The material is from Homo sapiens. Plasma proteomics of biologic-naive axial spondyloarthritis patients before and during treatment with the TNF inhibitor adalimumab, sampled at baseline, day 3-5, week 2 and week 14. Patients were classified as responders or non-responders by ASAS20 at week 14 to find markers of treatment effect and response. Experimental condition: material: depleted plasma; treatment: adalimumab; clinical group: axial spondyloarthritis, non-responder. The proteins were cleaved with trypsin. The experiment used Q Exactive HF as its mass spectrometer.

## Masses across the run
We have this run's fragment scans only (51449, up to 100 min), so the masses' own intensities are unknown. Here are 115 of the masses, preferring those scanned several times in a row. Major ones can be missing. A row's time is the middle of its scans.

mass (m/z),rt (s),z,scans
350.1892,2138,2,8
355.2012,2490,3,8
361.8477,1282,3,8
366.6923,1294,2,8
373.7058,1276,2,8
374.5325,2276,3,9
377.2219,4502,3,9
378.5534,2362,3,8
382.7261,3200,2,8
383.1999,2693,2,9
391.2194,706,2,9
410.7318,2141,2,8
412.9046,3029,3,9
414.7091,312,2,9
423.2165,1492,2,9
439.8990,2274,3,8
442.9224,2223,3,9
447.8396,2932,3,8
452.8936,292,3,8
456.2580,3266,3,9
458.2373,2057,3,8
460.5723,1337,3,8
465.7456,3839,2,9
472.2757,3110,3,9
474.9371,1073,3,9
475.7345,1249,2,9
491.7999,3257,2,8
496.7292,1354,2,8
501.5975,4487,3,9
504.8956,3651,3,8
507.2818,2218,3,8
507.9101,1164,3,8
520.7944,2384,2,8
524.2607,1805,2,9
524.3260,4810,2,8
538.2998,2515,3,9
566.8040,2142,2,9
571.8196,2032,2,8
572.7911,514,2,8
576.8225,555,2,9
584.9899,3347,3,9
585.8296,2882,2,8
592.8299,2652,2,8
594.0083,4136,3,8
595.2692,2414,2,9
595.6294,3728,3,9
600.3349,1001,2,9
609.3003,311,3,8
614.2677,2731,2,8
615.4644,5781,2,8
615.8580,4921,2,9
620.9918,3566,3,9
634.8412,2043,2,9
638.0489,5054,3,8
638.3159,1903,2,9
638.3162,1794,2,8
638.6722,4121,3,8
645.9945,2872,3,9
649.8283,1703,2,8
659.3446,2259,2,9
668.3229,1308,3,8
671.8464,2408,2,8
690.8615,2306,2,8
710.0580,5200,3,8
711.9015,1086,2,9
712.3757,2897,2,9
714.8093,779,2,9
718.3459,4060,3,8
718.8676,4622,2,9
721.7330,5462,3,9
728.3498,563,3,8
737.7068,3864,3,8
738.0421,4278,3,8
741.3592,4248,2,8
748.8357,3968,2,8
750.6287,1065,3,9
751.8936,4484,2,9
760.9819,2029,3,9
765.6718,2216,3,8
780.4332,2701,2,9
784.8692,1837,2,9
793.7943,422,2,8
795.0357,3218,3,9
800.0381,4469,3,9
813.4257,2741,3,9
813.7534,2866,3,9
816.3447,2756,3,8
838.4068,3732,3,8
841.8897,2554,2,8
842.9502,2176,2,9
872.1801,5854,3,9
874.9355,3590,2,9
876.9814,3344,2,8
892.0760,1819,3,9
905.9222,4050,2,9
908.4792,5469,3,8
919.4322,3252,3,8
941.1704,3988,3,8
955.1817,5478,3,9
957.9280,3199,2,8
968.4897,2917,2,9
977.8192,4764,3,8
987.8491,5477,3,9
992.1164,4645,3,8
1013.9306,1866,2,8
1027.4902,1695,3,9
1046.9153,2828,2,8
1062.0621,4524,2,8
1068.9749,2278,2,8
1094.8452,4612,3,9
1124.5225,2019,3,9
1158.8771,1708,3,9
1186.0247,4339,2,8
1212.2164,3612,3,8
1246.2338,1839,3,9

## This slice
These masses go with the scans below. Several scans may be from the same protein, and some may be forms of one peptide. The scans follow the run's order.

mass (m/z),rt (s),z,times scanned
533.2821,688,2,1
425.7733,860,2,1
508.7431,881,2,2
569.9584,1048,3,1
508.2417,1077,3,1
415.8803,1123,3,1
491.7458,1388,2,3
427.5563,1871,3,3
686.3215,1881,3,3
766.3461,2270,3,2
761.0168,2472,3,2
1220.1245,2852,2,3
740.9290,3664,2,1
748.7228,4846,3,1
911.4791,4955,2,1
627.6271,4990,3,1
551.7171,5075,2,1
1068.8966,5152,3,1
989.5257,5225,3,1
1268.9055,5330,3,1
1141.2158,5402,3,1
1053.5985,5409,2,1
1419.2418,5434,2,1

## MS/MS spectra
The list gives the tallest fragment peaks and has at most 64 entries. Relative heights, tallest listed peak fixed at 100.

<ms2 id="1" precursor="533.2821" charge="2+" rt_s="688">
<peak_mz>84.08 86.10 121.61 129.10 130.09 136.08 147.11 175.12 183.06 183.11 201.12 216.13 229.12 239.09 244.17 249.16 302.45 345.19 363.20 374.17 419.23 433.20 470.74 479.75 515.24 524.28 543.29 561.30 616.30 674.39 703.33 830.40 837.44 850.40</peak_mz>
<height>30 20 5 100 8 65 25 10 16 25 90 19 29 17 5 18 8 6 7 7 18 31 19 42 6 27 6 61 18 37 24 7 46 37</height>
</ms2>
Rank 1: EVYIKNGDK - high, 99%
Fragment assignments: [(147.11, "y1"), (433.20, "y4"), (561.30, "y5"), (674.39, "y6"), (837.44, "y7"), (419.23, "y7^2"), (229.12, "b2"), (129.10, "y1-H2O"), (130.09, "y1-NH3"), (543.29, "y5-H2O"), (374.17, "b3-H2O"), (201.12, "a2"), (524.28, "parent-H2O^2"), (84.08, "Imm-K-NH3"), (86.10, "Imm-L/I"), (136.08, "Imm-Y")]
Likely interfering peptide: SKFSPENTR (2+), giving y1 175.12, b2 216.13, b3 363.20, y5 616.30, y6 703.33, y7 850.40

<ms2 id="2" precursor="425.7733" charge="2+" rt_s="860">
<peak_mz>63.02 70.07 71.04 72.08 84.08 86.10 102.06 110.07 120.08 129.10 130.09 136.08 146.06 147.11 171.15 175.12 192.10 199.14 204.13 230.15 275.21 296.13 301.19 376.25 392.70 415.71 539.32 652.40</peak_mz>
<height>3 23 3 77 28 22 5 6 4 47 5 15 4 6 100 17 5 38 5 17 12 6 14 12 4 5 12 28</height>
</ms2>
Rank 1: VVLYTKK - high, 99%
Fragment assignments: [(147.11, "y1"), (275.21, "y2"), (376.25, "y3"), (539.32, "y4"), (652.40, "y5"), (199.14, "b2"), (129.10, "y1-H2O"), (130.09, "y1-NH3"), (171.15, "a2"), (230.15, "internal TK"), (72.08, "Imm-V"), (84.08, "Imm-K-NH3"), (86.10, "Imm-L/I"), (136.08, "Imm-Y")]

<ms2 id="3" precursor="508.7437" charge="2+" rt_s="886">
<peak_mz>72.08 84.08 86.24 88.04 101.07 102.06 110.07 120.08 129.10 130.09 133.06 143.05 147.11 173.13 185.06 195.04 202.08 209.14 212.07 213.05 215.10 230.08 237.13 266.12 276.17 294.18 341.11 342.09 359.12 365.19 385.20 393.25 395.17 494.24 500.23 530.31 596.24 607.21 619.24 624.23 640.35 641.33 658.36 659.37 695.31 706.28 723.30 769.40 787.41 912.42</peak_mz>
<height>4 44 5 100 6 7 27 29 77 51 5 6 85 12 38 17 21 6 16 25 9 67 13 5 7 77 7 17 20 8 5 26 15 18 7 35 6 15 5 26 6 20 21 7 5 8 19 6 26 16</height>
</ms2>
Rank 1: DNEQHVFK - high, 99%
Fragment assignments: [(147.11, "y1"), (294.18, "y2"), (393.25, "y3"), (530.31, "y4"), (658.36, "y5"), (787.41, "y6"), (230.08, "b2"), (359.12, "b3"), (624.23, "b5"), (723.30, "b6"), (129.10, "y1-H2O"), (130.09, "y1-NH3"), (276.17, "y2-H2O"), (641.33, "y5-NH3"), (769.40, "y6-H2O"), (385.20, "y6-H2O^2"), (212.07, "b2-H2O"), (213.05, "b2-NH3"), (341.11, "b3-H2O"), (342.09, "b3-NH3"), (607.21, "b5-NH3"), (706.28, "b6-NH3"), (88.04, "a1"), (202.08, "a2"), (596.24, "a5"), (695.31, "a6"), (500.23, "parent-NH3^2"), (209.14, "internal HV-CO"), (237.13, "internal HV"), (266.12, "internal QH"), (365.19, "internal QHV"), (395.17, "internal EQH"), (494.24, "internal EQHV"), (72.08, "Imm-V"), (84.08, "Imm-K-NH3"), (101.07, "Imm-Q"), (102.06, "Imm-E"), (110.07, "Imm-H"), (120.08, "Imm-F")]

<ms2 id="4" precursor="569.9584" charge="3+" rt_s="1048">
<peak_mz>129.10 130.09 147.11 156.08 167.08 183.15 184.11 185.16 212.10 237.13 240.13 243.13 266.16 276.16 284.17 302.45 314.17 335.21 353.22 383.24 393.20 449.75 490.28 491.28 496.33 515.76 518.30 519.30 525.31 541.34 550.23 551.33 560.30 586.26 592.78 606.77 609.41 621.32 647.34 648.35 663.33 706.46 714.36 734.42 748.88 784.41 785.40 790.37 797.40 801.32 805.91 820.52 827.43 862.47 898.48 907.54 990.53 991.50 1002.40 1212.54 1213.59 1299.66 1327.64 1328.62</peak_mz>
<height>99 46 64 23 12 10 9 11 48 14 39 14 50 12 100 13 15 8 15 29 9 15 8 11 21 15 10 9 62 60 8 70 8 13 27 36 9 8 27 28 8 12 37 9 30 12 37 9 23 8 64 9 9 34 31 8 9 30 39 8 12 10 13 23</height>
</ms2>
Rank 1: PNTC(cam)RGDSGGPLIVHK - high, 99%
Fragment assignments: [(147.11, "y1"), (284.17, "y2"), (383.24, "y3"), (496.33, "y4"), (609.41, "y5"), (706.46, "y6"), (820.52, "y8"), (907.54, "y9"), (748.88, "y14^2"), (805.91, "y15^2"), (212.10, "b2"), (801.32, "b7"), (1002.40, "b10"), (550.23, "b11^2"), (1212.54, "b12"), (606.77, "b12^2"), (663.33, "b13^2"), (129.10, "y1-H2O"), (130.09, "y1-NH3"), (266.16, "y2-H2O"), (797.40, "y15-NH3^2"), (184.11, "a2")]

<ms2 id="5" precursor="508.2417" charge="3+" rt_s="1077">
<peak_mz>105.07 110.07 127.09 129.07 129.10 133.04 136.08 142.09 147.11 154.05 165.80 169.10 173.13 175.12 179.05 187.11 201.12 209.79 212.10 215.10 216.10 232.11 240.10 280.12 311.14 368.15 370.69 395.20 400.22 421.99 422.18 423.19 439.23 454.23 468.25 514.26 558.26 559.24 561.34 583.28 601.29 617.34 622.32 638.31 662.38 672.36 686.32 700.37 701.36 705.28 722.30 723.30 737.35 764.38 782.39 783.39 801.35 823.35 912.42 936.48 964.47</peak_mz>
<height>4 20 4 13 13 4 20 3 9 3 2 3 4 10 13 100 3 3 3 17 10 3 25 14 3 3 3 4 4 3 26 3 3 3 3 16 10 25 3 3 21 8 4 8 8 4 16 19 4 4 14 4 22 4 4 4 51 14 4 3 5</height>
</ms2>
Rank 1: RLEDSVTYHC(cam)SR - high, 99%
Fragment assignments: [(175.12, "y1"), (422.18, "y3"), (559.24, "y4"), (280.12, "y4^2"), (722.30, "y5"), (823.35, "y6"), (514.26, "b4"), (601.29, "b5"), (700.37, "b6"), (964.47, "b8"), (705.28, "y5-NH3"), (127.09, "b2-NH3^2"), (583.28, "b5-H2O"), (783.39, "b7-H2O"), (672.36, "a6"), (936.48, "a8"), (110.07, "Imm-H"), (133.04, "Imm-C(cam)"), (136.08, "Imm-Y")]

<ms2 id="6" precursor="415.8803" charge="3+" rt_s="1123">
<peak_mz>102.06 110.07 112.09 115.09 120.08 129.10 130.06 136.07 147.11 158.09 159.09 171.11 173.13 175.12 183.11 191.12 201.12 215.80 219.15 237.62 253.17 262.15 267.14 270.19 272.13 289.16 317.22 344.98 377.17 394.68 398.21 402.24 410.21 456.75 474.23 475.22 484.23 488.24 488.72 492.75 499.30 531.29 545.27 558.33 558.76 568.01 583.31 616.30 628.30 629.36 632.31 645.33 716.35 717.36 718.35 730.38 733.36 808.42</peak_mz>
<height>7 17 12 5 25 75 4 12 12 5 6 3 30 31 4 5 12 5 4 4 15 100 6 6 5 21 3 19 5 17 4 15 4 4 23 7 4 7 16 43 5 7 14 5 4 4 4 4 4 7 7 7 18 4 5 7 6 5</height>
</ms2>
Rank 1: IRWC(cam)RPDSR - high, 99%
Fragment assignments: [(175.12, "y1"), (262.15, "y2"), (377.17, "y3"), (474.23, "y4"), (237.62, "y4^2"), (488.72, "y7^2"), (270.19, "b2"), (616.30, "b4"), (492.75, "b7^2"), (158.09, "y1-NH3"), (253.17, "b2-NH3"), (484.23, "b7-NH3^2"), (410.21, "parent-NH3^3"), (112.09, "Imm-R-NH3"), (159.09, "Imm-W")]

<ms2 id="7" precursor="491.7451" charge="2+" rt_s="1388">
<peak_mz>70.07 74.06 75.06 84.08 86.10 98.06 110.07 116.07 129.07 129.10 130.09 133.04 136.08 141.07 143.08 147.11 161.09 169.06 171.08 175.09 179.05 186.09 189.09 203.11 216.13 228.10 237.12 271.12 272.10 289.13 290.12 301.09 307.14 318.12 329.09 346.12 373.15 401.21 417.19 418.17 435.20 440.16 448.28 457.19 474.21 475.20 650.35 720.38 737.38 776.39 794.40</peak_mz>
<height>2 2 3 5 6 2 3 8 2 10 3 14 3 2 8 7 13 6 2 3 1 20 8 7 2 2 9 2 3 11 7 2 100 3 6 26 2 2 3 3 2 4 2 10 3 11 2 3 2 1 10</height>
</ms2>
Rank 1: STGSW(ox)STLK - medium, 75%; else something unlisted - very low, 25%
Fragment assignments: [(147.11, "y1"), (448.28, "y4"), (650.35, "y5"), (737.38, "y6"), (794.40, "y7"), (189.09, "b2"), (129.10, "y1-H2O"), (130.09, "y1-NH3"), (776.39, "y7-H2O"), (171.08, "b2-H2O"), (228.10, "b3-H2O"), (161.09, "a2"), (74.06, "Imm-T"), (84.08, "Imm-K-NH3"), (86.10, "Imm-L/I")]

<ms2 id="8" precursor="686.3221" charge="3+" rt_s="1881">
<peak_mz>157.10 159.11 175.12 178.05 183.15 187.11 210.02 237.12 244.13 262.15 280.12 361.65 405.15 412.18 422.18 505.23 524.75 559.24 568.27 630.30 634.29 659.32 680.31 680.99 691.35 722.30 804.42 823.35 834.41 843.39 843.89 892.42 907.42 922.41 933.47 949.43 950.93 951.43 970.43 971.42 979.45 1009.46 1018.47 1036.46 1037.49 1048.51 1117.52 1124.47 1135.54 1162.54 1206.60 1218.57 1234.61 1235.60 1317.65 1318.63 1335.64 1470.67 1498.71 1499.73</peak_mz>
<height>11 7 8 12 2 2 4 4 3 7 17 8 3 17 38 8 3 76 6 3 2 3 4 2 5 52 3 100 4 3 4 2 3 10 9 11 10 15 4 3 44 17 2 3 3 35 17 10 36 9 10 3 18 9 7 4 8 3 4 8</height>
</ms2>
Relative to scan 5, the neutral mass is about 534.24 Da heavier. Shared peaks include scan 5's y1, y3, y4, y4^2, y5 and y6. Shifted by that mass: scan 5's b4 to 1048.51 (b9 here), b5 to 1135.54 (b10 here), b6 to 1234.61 (b11 here), b8 to 1498.71 (b13 here).
Rank 1: VGSQYRLEDSVTYHC(cam)SR - high, 99%
Fragment assignments: [(175.12, "y1"), (262.15, "y2"), (422.18, "y3"), (559.24, "y4"), (280.12, "y4^2"), (722.30, "y5"), (361.65, "y5^2"), (823.35, "y6"), (412.18, "y6^2"), (922.41, "y7"), (1009.46, "y8"), (505.23, "y8^2"), (1124.47, "y9"), (843.39, "y13^2"), (907.42, "y14^2"), (950.93, "y15^2"), (634.29, "y15^3"), (979.45, "y16^2"), (157.10, "b2"), (244.13, "b3"), (691.35, "b6"), (804.42, "b7"), (933.47, "b8"), (1048.51, "b9"), (524.75, "b9^2"), (1135.54, "b10"), (568.27, "b10^2"), (1234.61, "b11"), (1335.64, "b12"), (1498.71, "b13"), (405.15, "y3-NH3"), (970.43, "y16-H2O^2"), (1117.52, "b10-H2O"), (1317.65, "b12-H2O"), (1318.63, "b12-NH3"), (659.32, "b12-H2O^2"), (680.31, "parent-H2O^3"), (159.11, "internal SV-CO"), (187.11, "internal SV"), (843.89, "y13^2 13C"), (951.43, "y15^2 13C")]

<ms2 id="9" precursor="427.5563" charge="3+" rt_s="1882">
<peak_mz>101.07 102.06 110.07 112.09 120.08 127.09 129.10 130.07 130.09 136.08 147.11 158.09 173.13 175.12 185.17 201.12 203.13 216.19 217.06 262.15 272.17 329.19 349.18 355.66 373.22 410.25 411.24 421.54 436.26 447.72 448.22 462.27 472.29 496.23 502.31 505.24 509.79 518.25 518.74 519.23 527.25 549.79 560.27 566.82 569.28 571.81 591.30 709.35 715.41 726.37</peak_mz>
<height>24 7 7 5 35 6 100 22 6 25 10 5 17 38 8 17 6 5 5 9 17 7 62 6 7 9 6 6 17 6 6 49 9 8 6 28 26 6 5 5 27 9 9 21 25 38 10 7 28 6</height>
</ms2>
Rank 1: VKDISEVVTPR with a calcium ion in place of two protons (+37.947 Da); the site is not settled - fairly high, 90%; else M(ox)NFRPGVLSSR as its M+1 isotope - very low, 5%
Fragment assignments (first sequence): [(175.12, "y1"), (272.17, "y2"), (373.22, "y3"), (472.29, "y4"), (527.25, "y9^2"), (591.30, "y10^2"), (355.66, "b6^2"), (158.09, "y1-NH3"), (518.25, "y9-H2O^2"), (518.74, "y9-NH3^2"), (102.06, "Imm-E"), (112.09, "Imm-R-NH3")]

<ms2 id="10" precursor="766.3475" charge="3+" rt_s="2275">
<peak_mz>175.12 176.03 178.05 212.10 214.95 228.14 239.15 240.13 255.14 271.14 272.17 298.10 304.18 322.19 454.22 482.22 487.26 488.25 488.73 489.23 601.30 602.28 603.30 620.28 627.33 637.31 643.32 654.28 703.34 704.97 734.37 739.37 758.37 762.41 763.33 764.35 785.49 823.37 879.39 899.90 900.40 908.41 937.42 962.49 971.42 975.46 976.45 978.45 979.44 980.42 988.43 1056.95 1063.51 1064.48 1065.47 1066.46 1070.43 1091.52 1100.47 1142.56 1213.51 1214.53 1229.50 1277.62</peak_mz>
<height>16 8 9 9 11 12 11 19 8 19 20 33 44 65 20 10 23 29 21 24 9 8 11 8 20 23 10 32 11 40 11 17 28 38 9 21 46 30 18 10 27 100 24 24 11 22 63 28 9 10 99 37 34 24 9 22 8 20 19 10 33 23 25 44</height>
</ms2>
Rank 1: AIHC(cam)PRPHDFENGEYW(ox)PR - medium, 75%; else something unlisted - very low, 25%
Fragment assignments: [(175.12, "y1"), (272.17, "y2"), (637.31, "y4"), (823.37, "y6"), (937.42, "y7"), (1066.46, "y8"), (1213.51, "y9"), (908.41, "y14^2"), (988.43, "y15^2"), (1056.95, "y16^2"), (704.97, "y16^3"), (322.19, "b3"), (482.22, "b4"), (255.14, "y2-NH3"), (620.28, "y4-NH3"), (899.90, "y14-NH3^2"), (979.44, "y15-H2O^2"), (304.18, "b3-H2O"), (454.22, "a4"), (603.30, "internal PRPHD")]

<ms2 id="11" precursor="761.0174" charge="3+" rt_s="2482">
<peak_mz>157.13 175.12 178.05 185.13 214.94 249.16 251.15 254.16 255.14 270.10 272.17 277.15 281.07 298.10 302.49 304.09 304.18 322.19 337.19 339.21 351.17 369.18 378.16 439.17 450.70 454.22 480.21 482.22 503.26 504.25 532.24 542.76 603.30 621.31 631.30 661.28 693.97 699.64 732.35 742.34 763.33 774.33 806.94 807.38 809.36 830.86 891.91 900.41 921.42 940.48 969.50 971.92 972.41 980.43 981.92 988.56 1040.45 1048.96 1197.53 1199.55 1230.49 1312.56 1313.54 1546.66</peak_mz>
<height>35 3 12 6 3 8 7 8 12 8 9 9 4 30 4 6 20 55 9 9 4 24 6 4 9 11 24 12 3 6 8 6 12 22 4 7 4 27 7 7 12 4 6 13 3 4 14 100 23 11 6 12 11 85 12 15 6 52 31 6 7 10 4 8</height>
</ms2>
Rank 1: AIHC(cam)PRPHDFENGEYWPR - high, 99%
Fragment assignments: [(175.12, "y1"), (272.17, "y2"), (621.31, "y4"), (807.38, "y6"), (921.42, "y7"), (1197.53, "y9"), (1312.56, "y10"), (1546.66, "y12"), (900.41, "y14^2"), (980.43, "y15^2"), (1048.96, "y16^2"), (699.64, "y16^3"), (185.13, "b2"), (322.19, "b3"), (482.22, "b4"), (542.76, "b9^2"), (830.86, "b14^2"), (255.14, "y2-NH3"), (603.30, "y4-H2O"), (732.35, "y5-H2O"), (891.91, "y14-NH3^2"), (971.92, "y15-NH3^2"), (1040.45, "y16-NH3^2"), (304.18, "b3-H2O"), (157.13, "a2"), (454.22, "a4"), (251.15, "internal IH"), (298.10, "internal HC(cam)")]

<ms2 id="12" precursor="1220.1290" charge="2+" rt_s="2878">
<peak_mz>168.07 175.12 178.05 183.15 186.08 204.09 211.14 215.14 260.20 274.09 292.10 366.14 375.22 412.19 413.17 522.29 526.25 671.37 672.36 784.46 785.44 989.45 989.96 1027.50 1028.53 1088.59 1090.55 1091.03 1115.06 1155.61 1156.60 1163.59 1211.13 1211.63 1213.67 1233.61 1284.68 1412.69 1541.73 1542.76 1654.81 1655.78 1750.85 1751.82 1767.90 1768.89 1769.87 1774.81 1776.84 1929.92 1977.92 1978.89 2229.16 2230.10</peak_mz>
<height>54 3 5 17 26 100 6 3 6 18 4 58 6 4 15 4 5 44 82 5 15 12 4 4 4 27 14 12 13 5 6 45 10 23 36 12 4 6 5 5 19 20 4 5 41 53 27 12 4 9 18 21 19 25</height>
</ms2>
Rank 1: LPPTTTC(cam)QQQKEELLPAQ(deam)DIK - fairly high, 90%
Fragment assignments: [(260.20, "y2"), (375.22, "y3"), (672.36, "y6"), (785.44, "y7"), (1156.60, "y10"), (1115.06, "y19^2"), (1163.59, "y20^2"), (211.14, "b2"), (1027.50, "b9"), (1412.69, "b12"), (1541.73, "b13"), (1654.81, "b14"), (1767.90, "b15"), (1090.55, "b19^2"), (1750.85, "b15-NH3"), (183.15, "a2"), (1211.13, "parent-H2O^2"), (1211.63, "parent-NH3^2"), (413.17, "internal PAQ(deam)D"), (526.25, "internal PAQ(deam)DI")]

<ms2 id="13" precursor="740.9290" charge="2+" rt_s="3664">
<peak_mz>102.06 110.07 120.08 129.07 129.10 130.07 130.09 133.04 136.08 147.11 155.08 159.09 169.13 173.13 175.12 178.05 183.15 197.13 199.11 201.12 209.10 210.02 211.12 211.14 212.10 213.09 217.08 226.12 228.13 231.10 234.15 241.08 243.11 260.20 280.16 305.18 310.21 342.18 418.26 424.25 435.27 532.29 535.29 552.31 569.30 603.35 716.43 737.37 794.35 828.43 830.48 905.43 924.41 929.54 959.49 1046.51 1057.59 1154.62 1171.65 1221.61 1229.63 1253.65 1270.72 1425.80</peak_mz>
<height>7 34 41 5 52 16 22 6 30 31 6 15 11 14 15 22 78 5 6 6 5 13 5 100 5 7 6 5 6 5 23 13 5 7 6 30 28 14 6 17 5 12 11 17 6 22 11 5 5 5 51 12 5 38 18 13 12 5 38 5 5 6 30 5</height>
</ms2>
Rank 1: PLVNQVNINALASK - high, 99%
Fragment assignments: [(147.11, "y1"), (234.15, "y2"), (305.18, "y3"), (418.26, "y4"), (603.35, "y6"), (716.43, "y7"), (830.48, "y8"), (929.54, "y9"), (1057.59, "y10"), (1171.65, "y11"), (1270.72, "y12"), (211.14, "b2"), (310.21, "b3"), (424.25, "b4"), (552.31, "b5"), (129.10, "y1-H2O"), (130.09, "y1-NH3"), (1154.62, "y11-NH3"), (535.29, "b5-NH3"), (183.15, "a2"), (228.13, "internal QV"), (243.11, "internal NQ"), (342.18, "internal VNQ")]

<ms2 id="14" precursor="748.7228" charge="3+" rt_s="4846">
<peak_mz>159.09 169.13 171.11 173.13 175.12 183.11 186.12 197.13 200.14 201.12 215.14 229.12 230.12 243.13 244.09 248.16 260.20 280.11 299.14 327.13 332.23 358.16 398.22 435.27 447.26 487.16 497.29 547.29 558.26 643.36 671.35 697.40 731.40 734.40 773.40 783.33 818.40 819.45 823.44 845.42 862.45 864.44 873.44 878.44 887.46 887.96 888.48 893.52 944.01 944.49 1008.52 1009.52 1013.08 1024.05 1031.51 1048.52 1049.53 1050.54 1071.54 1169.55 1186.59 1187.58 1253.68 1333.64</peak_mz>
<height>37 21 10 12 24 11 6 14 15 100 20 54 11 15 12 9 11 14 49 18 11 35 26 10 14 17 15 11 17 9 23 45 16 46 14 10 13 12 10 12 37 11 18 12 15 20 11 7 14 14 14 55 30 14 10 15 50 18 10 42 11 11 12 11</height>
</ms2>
Rank 1: DLEIEVVLFHPN(deam)YNIN(deam)GKK - low, 55%; else DLEIEVVLFHPNYN(deam)IN(deam)GKK - low, 40%
Fragment assignments (first sequence): [(332.23, "y3"), (447.26, "y4"), (1049.53, "y9"), (1186.59, "y10"), (1333.64, "y11"), (773.40, "y13^2"), (887.46, "y15^2"), (944.01, "y16^2"), (1008.52, "y17^2"), (229.12, "b2"), (358.16, "b3"), (1169.55, "y10-NH3"), (878.44, "y15-H2O^2"), (201.12, "a2"), (398.22, "internal LFH"), (497.29, "internal VLFH"), (887.96, "y15^2 13C")]

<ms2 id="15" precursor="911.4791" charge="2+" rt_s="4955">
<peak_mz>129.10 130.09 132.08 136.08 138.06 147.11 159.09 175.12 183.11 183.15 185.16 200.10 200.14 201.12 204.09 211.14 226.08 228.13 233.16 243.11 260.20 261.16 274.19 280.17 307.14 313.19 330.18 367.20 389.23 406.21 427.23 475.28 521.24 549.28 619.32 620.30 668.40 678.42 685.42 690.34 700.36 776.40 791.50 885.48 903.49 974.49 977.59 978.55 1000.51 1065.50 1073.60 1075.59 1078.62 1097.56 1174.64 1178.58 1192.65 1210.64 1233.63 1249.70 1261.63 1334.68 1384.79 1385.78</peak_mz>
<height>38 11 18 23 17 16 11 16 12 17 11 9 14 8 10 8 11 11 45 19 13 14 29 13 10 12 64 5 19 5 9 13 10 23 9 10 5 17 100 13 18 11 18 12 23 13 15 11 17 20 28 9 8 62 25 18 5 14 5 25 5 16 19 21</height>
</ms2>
Rank 1: FIQVGVISW(ox)GVVDVC(cam)K - medium, 75%; else something unlisted - very low, 25%
Fragment assignments: [(147.11, "y1"), (307.14, "y2"), (406.21, "y3"), (521.24, "y4"), (620.30, "y5"), (776.40, "y7"), (1065.50, "y9"), (1178.58, "y10"), (1334.68, "y12"), (261.16, "b2"), (129.10, "y1-H2O"), (130.09, "y1-NH3"), (233.16, "a2"), (159.09, "Imm-W")]

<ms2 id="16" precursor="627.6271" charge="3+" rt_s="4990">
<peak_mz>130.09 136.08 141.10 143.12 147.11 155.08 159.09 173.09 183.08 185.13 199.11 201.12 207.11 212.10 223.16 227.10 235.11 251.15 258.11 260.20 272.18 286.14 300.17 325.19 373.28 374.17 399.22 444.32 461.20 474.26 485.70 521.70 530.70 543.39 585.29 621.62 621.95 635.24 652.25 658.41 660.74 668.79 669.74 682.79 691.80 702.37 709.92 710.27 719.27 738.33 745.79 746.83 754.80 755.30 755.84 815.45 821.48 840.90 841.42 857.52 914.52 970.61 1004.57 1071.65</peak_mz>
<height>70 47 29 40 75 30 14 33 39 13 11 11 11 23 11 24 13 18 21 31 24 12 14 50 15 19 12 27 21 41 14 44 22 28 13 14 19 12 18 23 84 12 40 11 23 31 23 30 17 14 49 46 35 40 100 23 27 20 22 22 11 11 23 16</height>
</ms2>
Rank 1: EAGIPEFYDYDVALIK + a potassium ion in place of a proton (+37.956 Da) (site open) - fairly high, 90%
Fragment assignments: [(147.11, "y1"), (260.20, "y2"), (373.28, "y3"), (444.32, "y4"), (543.39, "y5"), (658.41, "y6"), (821.48, "y7"), (755.84, "y12^2"), (840.90, "y14^2"), (258.11, "b3"), (635.24, "b6"), (130.09, "y1-NH3"), (183.08, "b2-H2O"), (173.09, "a2"), (621.62, "parent-H2O^3"), (621.95, "parent-NH3^3"), (286.14, "internal DVA"), (399.22, "internal DVAL"), (136.08, "Imm-Y")]

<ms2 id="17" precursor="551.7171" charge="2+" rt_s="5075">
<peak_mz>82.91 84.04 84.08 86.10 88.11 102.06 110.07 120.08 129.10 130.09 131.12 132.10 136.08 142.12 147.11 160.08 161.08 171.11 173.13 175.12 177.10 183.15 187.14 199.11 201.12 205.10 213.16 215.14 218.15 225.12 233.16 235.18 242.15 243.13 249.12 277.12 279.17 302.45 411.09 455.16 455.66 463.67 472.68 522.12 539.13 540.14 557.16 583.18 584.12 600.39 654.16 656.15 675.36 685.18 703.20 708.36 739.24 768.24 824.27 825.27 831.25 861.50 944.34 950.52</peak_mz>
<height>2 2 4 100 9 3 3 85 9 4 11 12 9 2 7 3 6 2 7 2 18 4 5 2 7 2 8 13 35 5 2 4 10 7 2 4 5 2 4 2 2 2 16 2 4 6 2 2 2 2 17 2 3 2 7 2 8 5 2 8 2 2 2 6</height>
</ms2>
Rank 1: LQDEDLGFL + an iron(III) ion in place of three protons (+52.911 Da) (site open) - low, 55%; else something unlisted - low, 45%
Fragment assignments: [(132.10, "y1"), (279.17, "y2"), (242.15, "b2"), (539.13, "b4"), (654.16, "b5"), (824.27, "b7"), (225.12, "b2-NH3"), (171.11, "internal LG"), (177.10, "internal GF-CO"), (205.10, "internal GF"), (84.04, "Imm-Q-NH3"), (86.10, "Imm-L/I"), (120.08, "Imm-F")]

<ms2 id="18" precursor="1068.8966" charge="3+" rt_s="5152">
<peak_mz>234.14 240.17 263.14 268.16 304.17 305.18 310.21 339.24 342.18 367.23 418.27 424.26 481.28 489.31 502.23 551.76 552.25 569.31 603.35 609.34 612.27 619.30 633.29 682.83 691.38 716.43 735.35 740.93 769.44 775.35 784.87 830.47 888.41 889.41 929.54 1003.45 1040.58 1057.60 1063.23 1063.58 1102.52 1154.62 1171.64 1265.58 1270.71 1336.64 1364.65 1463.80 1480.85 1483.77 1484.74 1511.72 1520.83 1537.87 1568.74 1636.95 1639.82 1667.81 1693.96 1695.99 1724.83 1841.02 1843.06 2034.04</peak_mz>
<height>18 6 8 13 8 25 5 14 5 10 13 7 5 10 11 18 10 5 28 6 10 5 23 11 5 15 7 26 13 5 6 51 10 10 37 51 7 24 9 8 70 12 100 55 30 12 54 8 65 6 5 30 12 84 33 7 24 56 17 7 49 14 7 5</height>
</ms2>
Compared with scan 13, the neutral mass is about 1723.82 Da heavier. Shared peaks include that scan's y4, y6, y7, y8, y9, y10, y11 and y12. Moved by the same mass: scan 13's b3 to 2034.04 (b18 here).
Rank 1: NPREDYLDVYVFGVGPLVNQVNINALASK - high, 99%
Fragment assignments: [(234.14, "y2"), (305.18, "y3"), (418.27, "y4"), (489.31, "y5"), (603.35, "y6"), (716.43, "y7"), (830.47, "y8"), (929.54, "y9"), (1057.60, "y10"), (1171.64, "y11"), (1270.71, "y12"), (1480.85, "y14"), (740.93, "y14^2"), (1537.87, "y15"), (769.44, "y15^2"), (1636.95, "y16"), (1693.96, "y17"), (1841.02, "y18"), (612.27, "b5"), (888.41, "b7"), (1003.45, "b8"), (502.23, "b8^2"), (1102.52, "b9"), (551.76, "b9^2"), (1265.58, "b10"), (633.29, "b10^2"), (1364.65, "b11"), (682.83, "b11^2"), (1511.72, "b12"), (1568.74, "b13"), (784.87, "b13^2"), (1667.81, "b14"), (1724.83, "b15"), (2034.04, "b18"), (1040.58, "y10-NH3"), (1154.62, "y11-NH3"), (1520.83, "y15-NH3"), (1639.82, "a14"), (263.14, "internal VY"), (268.16, "internal GPL"), (304.17, "internal VFG"), (310.21, "internal PLV"), (342.18, "internal VNQ"), (367.23, "internal VGPL"), (424.26, "internal PLVN"), (889.41, "b7 13C")]

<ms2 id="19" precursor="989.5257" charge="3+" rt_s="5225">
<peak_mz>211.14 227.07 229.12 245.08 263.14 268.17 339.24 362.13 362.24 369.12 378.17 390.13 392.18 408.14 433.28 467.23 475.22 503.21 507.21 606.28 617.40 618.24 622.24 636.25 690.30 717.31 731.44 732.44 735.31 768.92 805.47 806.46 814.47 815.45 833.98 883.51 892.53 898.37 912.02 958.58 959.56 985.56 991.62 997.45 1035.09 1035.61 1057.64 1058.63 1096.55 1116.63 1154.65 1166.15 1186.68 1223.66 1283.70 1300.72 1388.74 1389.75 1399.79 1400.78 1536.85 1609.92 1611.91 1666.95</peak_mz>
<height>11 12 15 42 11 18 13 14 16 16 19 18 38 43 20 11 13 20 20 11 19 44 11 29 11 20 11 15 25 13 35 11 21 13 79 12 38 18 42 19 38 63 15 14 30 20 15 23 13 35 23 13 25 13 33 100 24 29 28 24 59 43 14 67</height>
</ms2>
Rank 1: EDYLDVYVFGVGPLVNQVN(deam)INALASKK - low, 50%; else EDYLDVYVFGVGPLVNQVNIN(deam)ALASKK - very low, 35%; else EDYLDVYVFGVGPLVNQ(deam)VNINALASKK - very low, 15%
Fragment assignments (first sequence): [(362.24, "y3"), (433.28, "y4"), (617.40, "y6"), (731.44, "y7"), (959.56, "y9"), (1058.63, "y10"), (1186.68, "y11"), (1300.72, "y12"), (1399.79, "y13"), (1609.92, "y15"), (805.47, "y15^2"), (1666.95, "y16"), (833.98, "y16^2"), (883.51, "y17^2"), (912.02, "y18^2"), (985.56, "y19^2"), (1035.09, "y20^2"), (1116.63, "y21^2"), (1166.15, "y22^2"), (1223.66, "y23^2"), (245.08, "b2"), (408.14, "b3"), (636.25, "b5"), (735.31, "b6"), (898.37, "b7"), (997.45, "b8"), (1283.70, "y12-NH3"), (227.07, "b2-H2O"), (390.13, "b3-H2O"), (503.21, "b4-H2O"), (618.24, "b5-H2O"), (717.31, "b6-H2O"), (211.14, "internal PL"), (229.12, "internal LD"), (263.14, "internal VY"), (268.17, "internal GPL"), (378.17, "internal DVY"), (392.18, "internal DYL"), (467.23, "internal YVFG"), (507.21, "internal DYLD")]

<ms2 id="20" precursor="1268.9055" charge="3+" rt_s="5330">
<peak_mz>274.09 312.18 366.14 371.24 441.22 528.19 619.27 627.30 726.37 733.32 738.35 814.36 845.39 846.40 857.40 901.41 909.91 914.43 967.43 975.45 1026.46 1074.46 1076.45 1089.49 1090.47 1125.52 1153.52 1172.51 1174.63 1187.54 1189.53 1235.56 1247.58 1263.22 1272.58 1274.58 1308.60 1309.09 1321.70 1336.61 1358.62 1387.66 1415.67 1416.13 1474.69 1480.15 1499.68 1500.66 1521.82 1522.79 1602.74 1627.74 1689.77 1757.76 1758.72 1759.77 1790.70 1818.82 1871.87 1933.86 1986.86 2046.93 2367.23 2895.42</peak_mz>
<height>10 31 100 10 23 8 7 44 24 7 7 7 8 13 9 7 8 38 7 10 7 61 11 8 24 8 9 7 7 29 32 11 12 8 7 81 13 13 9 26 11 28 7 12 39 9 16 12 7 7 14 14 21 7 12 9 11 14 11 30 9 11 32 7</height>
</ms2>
Rank 1: VKDM(ox)ENLEDVFYQMIDESQSLSLC(cam)GMVWEHR - high, 99%
Fragment assignments: [(312.18, "y2"), (441.22, "y3"), (627.30, "y4"), (726.37, "y5"), (857.40, "y6"), (914.43, "y7"), (1074.46, "y8"), (1187.54, "y9"), (1274.58, "y10"), (1387.66, "y11"), (1474.69, "y12"), (1602.74, "y13"), (1689.77, "y14"), (845.39, "y14^2"), (1818.82, "y15"), (909.91, "y15^2"), (1933.86, "y16"), (967.43, "y16^2"), (2046.93, "y17"), (1089.49, "y18^2"), (1153.52, "y19^2"), (1308.60, "y21^2"), (1480.15, "y24^2"), (619.27, "b5"), (733.32, "b6"), (846.40, "b7"), (975.45, "b8"), (1090.47, "b9"), (1189.53, "b10"), (1336.61, "b11"), (1499.68, "b12"), (1627.74, "b13"), (814.36, "b13^2"), (1871.87, "b15"), (1986.86, "b16"), (901.41, "y15-NH3^2"), (1172.51, "b10-NH3"), (1247.58, "parent-CH4SO^3"), (1263.22, "parent-NH3^3")]

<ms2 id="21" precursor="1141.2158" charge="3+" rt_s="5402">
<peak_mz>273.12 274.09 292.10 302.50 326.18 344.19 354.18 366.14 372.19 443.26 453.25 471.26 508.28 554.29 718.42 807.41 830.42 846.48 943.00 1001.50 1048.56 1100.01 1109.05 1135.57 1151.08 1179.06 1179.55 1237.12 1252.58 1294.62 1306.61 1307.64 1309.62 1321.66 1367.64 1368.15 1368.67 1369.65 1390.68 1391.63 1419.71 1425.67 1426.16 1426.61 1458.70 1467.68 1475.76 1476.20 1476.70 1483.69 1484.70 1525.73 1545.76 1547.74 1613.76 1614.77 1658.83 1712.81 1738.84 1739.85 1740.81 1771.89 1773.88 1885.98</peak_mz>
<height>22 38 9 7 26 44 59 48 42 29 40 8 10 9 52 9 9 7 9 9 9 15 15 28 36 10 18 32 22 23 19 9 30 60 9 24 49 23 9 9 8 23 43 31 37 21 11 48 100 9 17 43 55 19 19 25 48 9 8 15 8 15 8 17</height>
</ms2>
Rank 1: GTGGVVTDFDGDGMLDLILSHGESMAQPLSVFR - high, 99%
Fragment assignments: [(508.28, "y4"), (718.42, "y6"), (846.48, "y7"), (1048.56, "y9"), (1321.66, "y12"), (1458.70, "y13"), (1545.76, "y14"), (1658.83, "y15"), (1771.89, "y16"), (943.00, "y17^2"), (1151.08, "y21^2"), (1237.12, "y23^2"), (1294.62, "y24^2"), (1368.15, "y25^2"), (1425.67, "y26^2"), (1476.20, "y27^2"), (1525.73, "y28^2"), (273.12, "b4"), (372.19, "b5"), (471.26, "b6"), (1467.68, "y27-NH3^2"), (354.18, "b5-H2O"), (453.25, "b6-H2O"), (554.29, "b7-H2O"), (344.19, "a5"), (443.26, "a6"), (1426.16, "y26^2 13C"), (1476.70, "y27^2 13C")]

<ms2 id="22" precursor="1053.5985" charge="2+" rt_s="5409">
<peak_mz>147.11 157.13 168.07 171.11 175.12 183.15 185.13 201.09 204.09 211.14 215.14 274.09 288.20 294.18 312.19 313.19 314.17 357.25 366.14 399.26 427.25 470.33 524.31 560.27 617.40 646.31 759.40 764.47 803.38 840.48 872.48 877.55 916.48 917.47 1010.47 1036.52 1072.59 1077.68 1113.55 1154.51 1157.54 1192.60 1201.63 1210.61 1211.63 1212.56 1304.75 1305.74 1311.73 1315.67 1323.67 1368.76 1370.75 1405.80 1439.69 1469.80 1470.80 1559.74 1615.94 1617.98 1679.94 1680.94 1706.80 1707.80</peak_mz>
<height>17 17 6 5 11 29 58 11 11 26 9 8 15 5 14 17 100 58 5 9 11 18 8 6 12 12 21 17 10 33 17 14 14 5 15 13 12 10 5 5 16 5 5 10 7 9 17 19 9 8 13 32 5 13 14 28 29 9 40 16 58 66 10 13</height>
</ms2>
Rank 1: IAQ(deam)LPLTGSM(ox)SIIFFLPLK - high, 99%
Fragment assignments: [(147.11, "y1"), (357.25, "y3"), (470.33, "y4"), (617.40, "y5"), (764.47, "y6"), (877.55, "y7"), (1077.68, "y9"), (1311.73, "y11"), (1368.76, "y12"), (1469.80, "y13"), (1679.94, "y15"), (840.48, "y15^2"), (185.13, "b2"), (314.17, "b3"), (427.25, "b4"), (524.31, "b5"), (1304.75, "y12-CH4SO"), (1405.80, "y13-CH4SO"), (1615.94, "y15-CH4SO"), (1211.63, "b12-H2O"), (157.13, "a2"), (399.26, "a4"), (183.15, "internal LP-CO"), (201.09, "internal AQ(deam)"), (211.14, "internal LP"), (215.14, "internal LT"), (294.18, "internal PLT-H2O"), (312.19, "internal PLT"), (1470.80, "y13 13C"), (1680.94, "y15 13C")]

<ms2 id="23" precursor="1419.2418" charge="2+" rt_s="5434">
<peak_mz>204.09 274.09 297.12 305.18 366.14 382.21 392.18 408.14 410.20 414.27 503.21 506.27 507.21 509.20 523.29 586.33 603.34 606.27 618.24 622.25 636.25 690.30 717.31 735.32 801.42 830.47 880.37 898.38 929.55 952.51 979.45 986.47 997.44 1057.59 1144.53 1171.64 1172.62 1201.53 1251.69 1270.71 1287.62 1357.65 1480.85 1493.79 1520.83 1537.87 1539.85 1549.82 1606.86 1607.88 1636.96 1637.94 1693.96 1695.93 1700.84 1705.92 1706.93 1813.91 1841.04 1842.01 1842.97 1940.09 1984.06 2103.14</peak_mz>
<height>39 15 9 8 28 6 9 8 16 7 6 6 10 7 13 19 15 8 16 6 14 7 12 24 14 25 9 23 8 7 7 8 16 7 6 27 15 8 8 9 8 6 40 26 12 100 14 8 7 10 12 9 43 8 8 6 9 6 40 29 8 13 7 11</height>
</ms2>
Relative to scan 18, the neutral mass is about 367.20 Da lighter. Shared peaks include that scan's y10, y11, y12, y14, y15, y16, y17 and y18. Moved by the same mass: that scan's b8 to 636.25 (b5 here), b9 to 735.32 (b6 here), b10 to 898.38 (b7 here), b11 to 997.44 (b8 here), b12 to 1144.53 (b9 here).
Rank 1: EDYLDVYVFGVGPLVNQVNINALASK - high, 99%
Fragment assignments: [(305.18, "y3"), (603.34, "y6"), (830.47, "y8"), (929.55, "y9"), (1057.59, "y10"), (1171.64, "y11"), (1270.71, "y12"), (1480.85, "y14"), (1537.87, "y15"), (1636.96, "y16"), (1693.96, "y17"), (1841.04, "y18"), (1940.09, "y19"), (2103.14, "y20"), (408.14, "b3"), (636.25, "b5"), (735.32, "b6"), (898.38, "b7"), (997.44, "b8"), (1144.53, "b9"), (1201.53, "b10"), (1357.65, "b12"), (1520.83, "y15-NH3"), (503.21, "b4-H2O"), (618.24, "b5-H2O"), (717.31, "b6-H2O"), (880.37, "b7-H2O"), (979.45, "b8-H2O"), (392.18, "internal DYL"), (507.21, "internal DYLD")]

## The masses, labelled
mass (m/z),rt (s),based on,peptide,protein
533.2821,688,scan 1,EVYIKNGDK,CFB
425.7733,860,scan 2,VVLYTKK,CRTAC1
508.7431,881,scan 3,DNEQHVFK,CFB
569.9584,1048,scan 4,PNTC(cam)RGDSGGPLIVHK,CFB
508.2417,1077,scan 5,RLEDSVTYHC(cam)SR,CFB
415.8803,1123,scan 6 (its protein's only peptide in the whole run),IRWC(cam)RPDSR,"KRTAP1-5 (or a close relative), a contaminant (rests on one peptide)"
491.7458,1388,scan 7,STGSW(ox)STLK (uncertain),"CFB, if the peptide is right"
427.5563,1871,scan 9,"VKDISEVVTPR, carrying a calcium ion in place of two protons (+37.947 Da) at an undetermined site",CFB
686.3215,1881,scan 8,VGSQYRLEDSVTYHC(cam)SR,CFB
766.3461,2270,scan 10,AIHC(cam)PRPHDFENGEYW(ox)PR (uncertain),"CFB, if the peptide is right"
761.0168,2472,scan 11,AIHC(cam)PRPHDFENGEYWPR,CFB
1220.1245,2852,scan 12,LPPTTTC(cam)QQQKEELLPAQ(deam)DIK,CFB
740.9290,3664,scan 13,PLVNQVNINALASK,CFB
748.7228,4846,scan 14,DLEIEVVLFHPN(deam)YNIN(deam)GKK (site uncertain),CFB
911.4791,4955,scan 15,FIQVGVISW(ox)GVVDVC(cam)K (uncertain),"CFB, if the peptide is right"
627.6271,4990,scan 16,"EAGIPEFYDYDVALIK plus a potassium ion in place of a proton (+37.956 Da), site not determined",CFB
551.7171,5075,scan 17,"LQDEDLGFL and an iron(III) ion in place of three protons (+52.911 Da), position not fixed by the fragments (uncertain)","CFB, if the peptide is right"
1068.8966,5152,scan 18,NPREDYLDVYVFGVGPLVNQVNINALASK,CFB
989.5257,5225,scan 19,EDYLDVYVFGVGPLVNQVN(deam)INALASKK (site uncertain),CFB
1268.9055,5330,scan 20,VKDM(ox)ENLEDVFYQMIDESQSLSLC(cam)GMVWEHR,CFB
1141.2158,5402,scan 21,GTGGVVTDFDGDGMLDLILSHGESMAQPLSVFR,CRTAC1
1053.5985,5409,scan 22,IAQ(deam)LPLTGSM(ox)SIIFFLPLK,SERPINF1
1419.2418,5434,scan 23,EDYLDVYVFGVGPLVNQVNINALASK,CFB

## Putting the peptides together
- Scans 1, 3, 4, 5, 8, 9, 11, 12, 13, 14, 16, 18, 19, 20 and 23: 15 peptides of Complement factor B (CFB, P00751). These scans cover residues 100-117, 177-193, 417-485, 547-581, 609-629, 644-652, 669-679 and 692-707 of its 764 residues. Scans 7, 10, 15 and 17 may belong here too.
- Scans 2 and 21: 2 peptides of Cartilage acidic protein 1 (CRTAC1, Q9NQ79). These scans cover residues 404-436 and 463-469 of its 661 residues.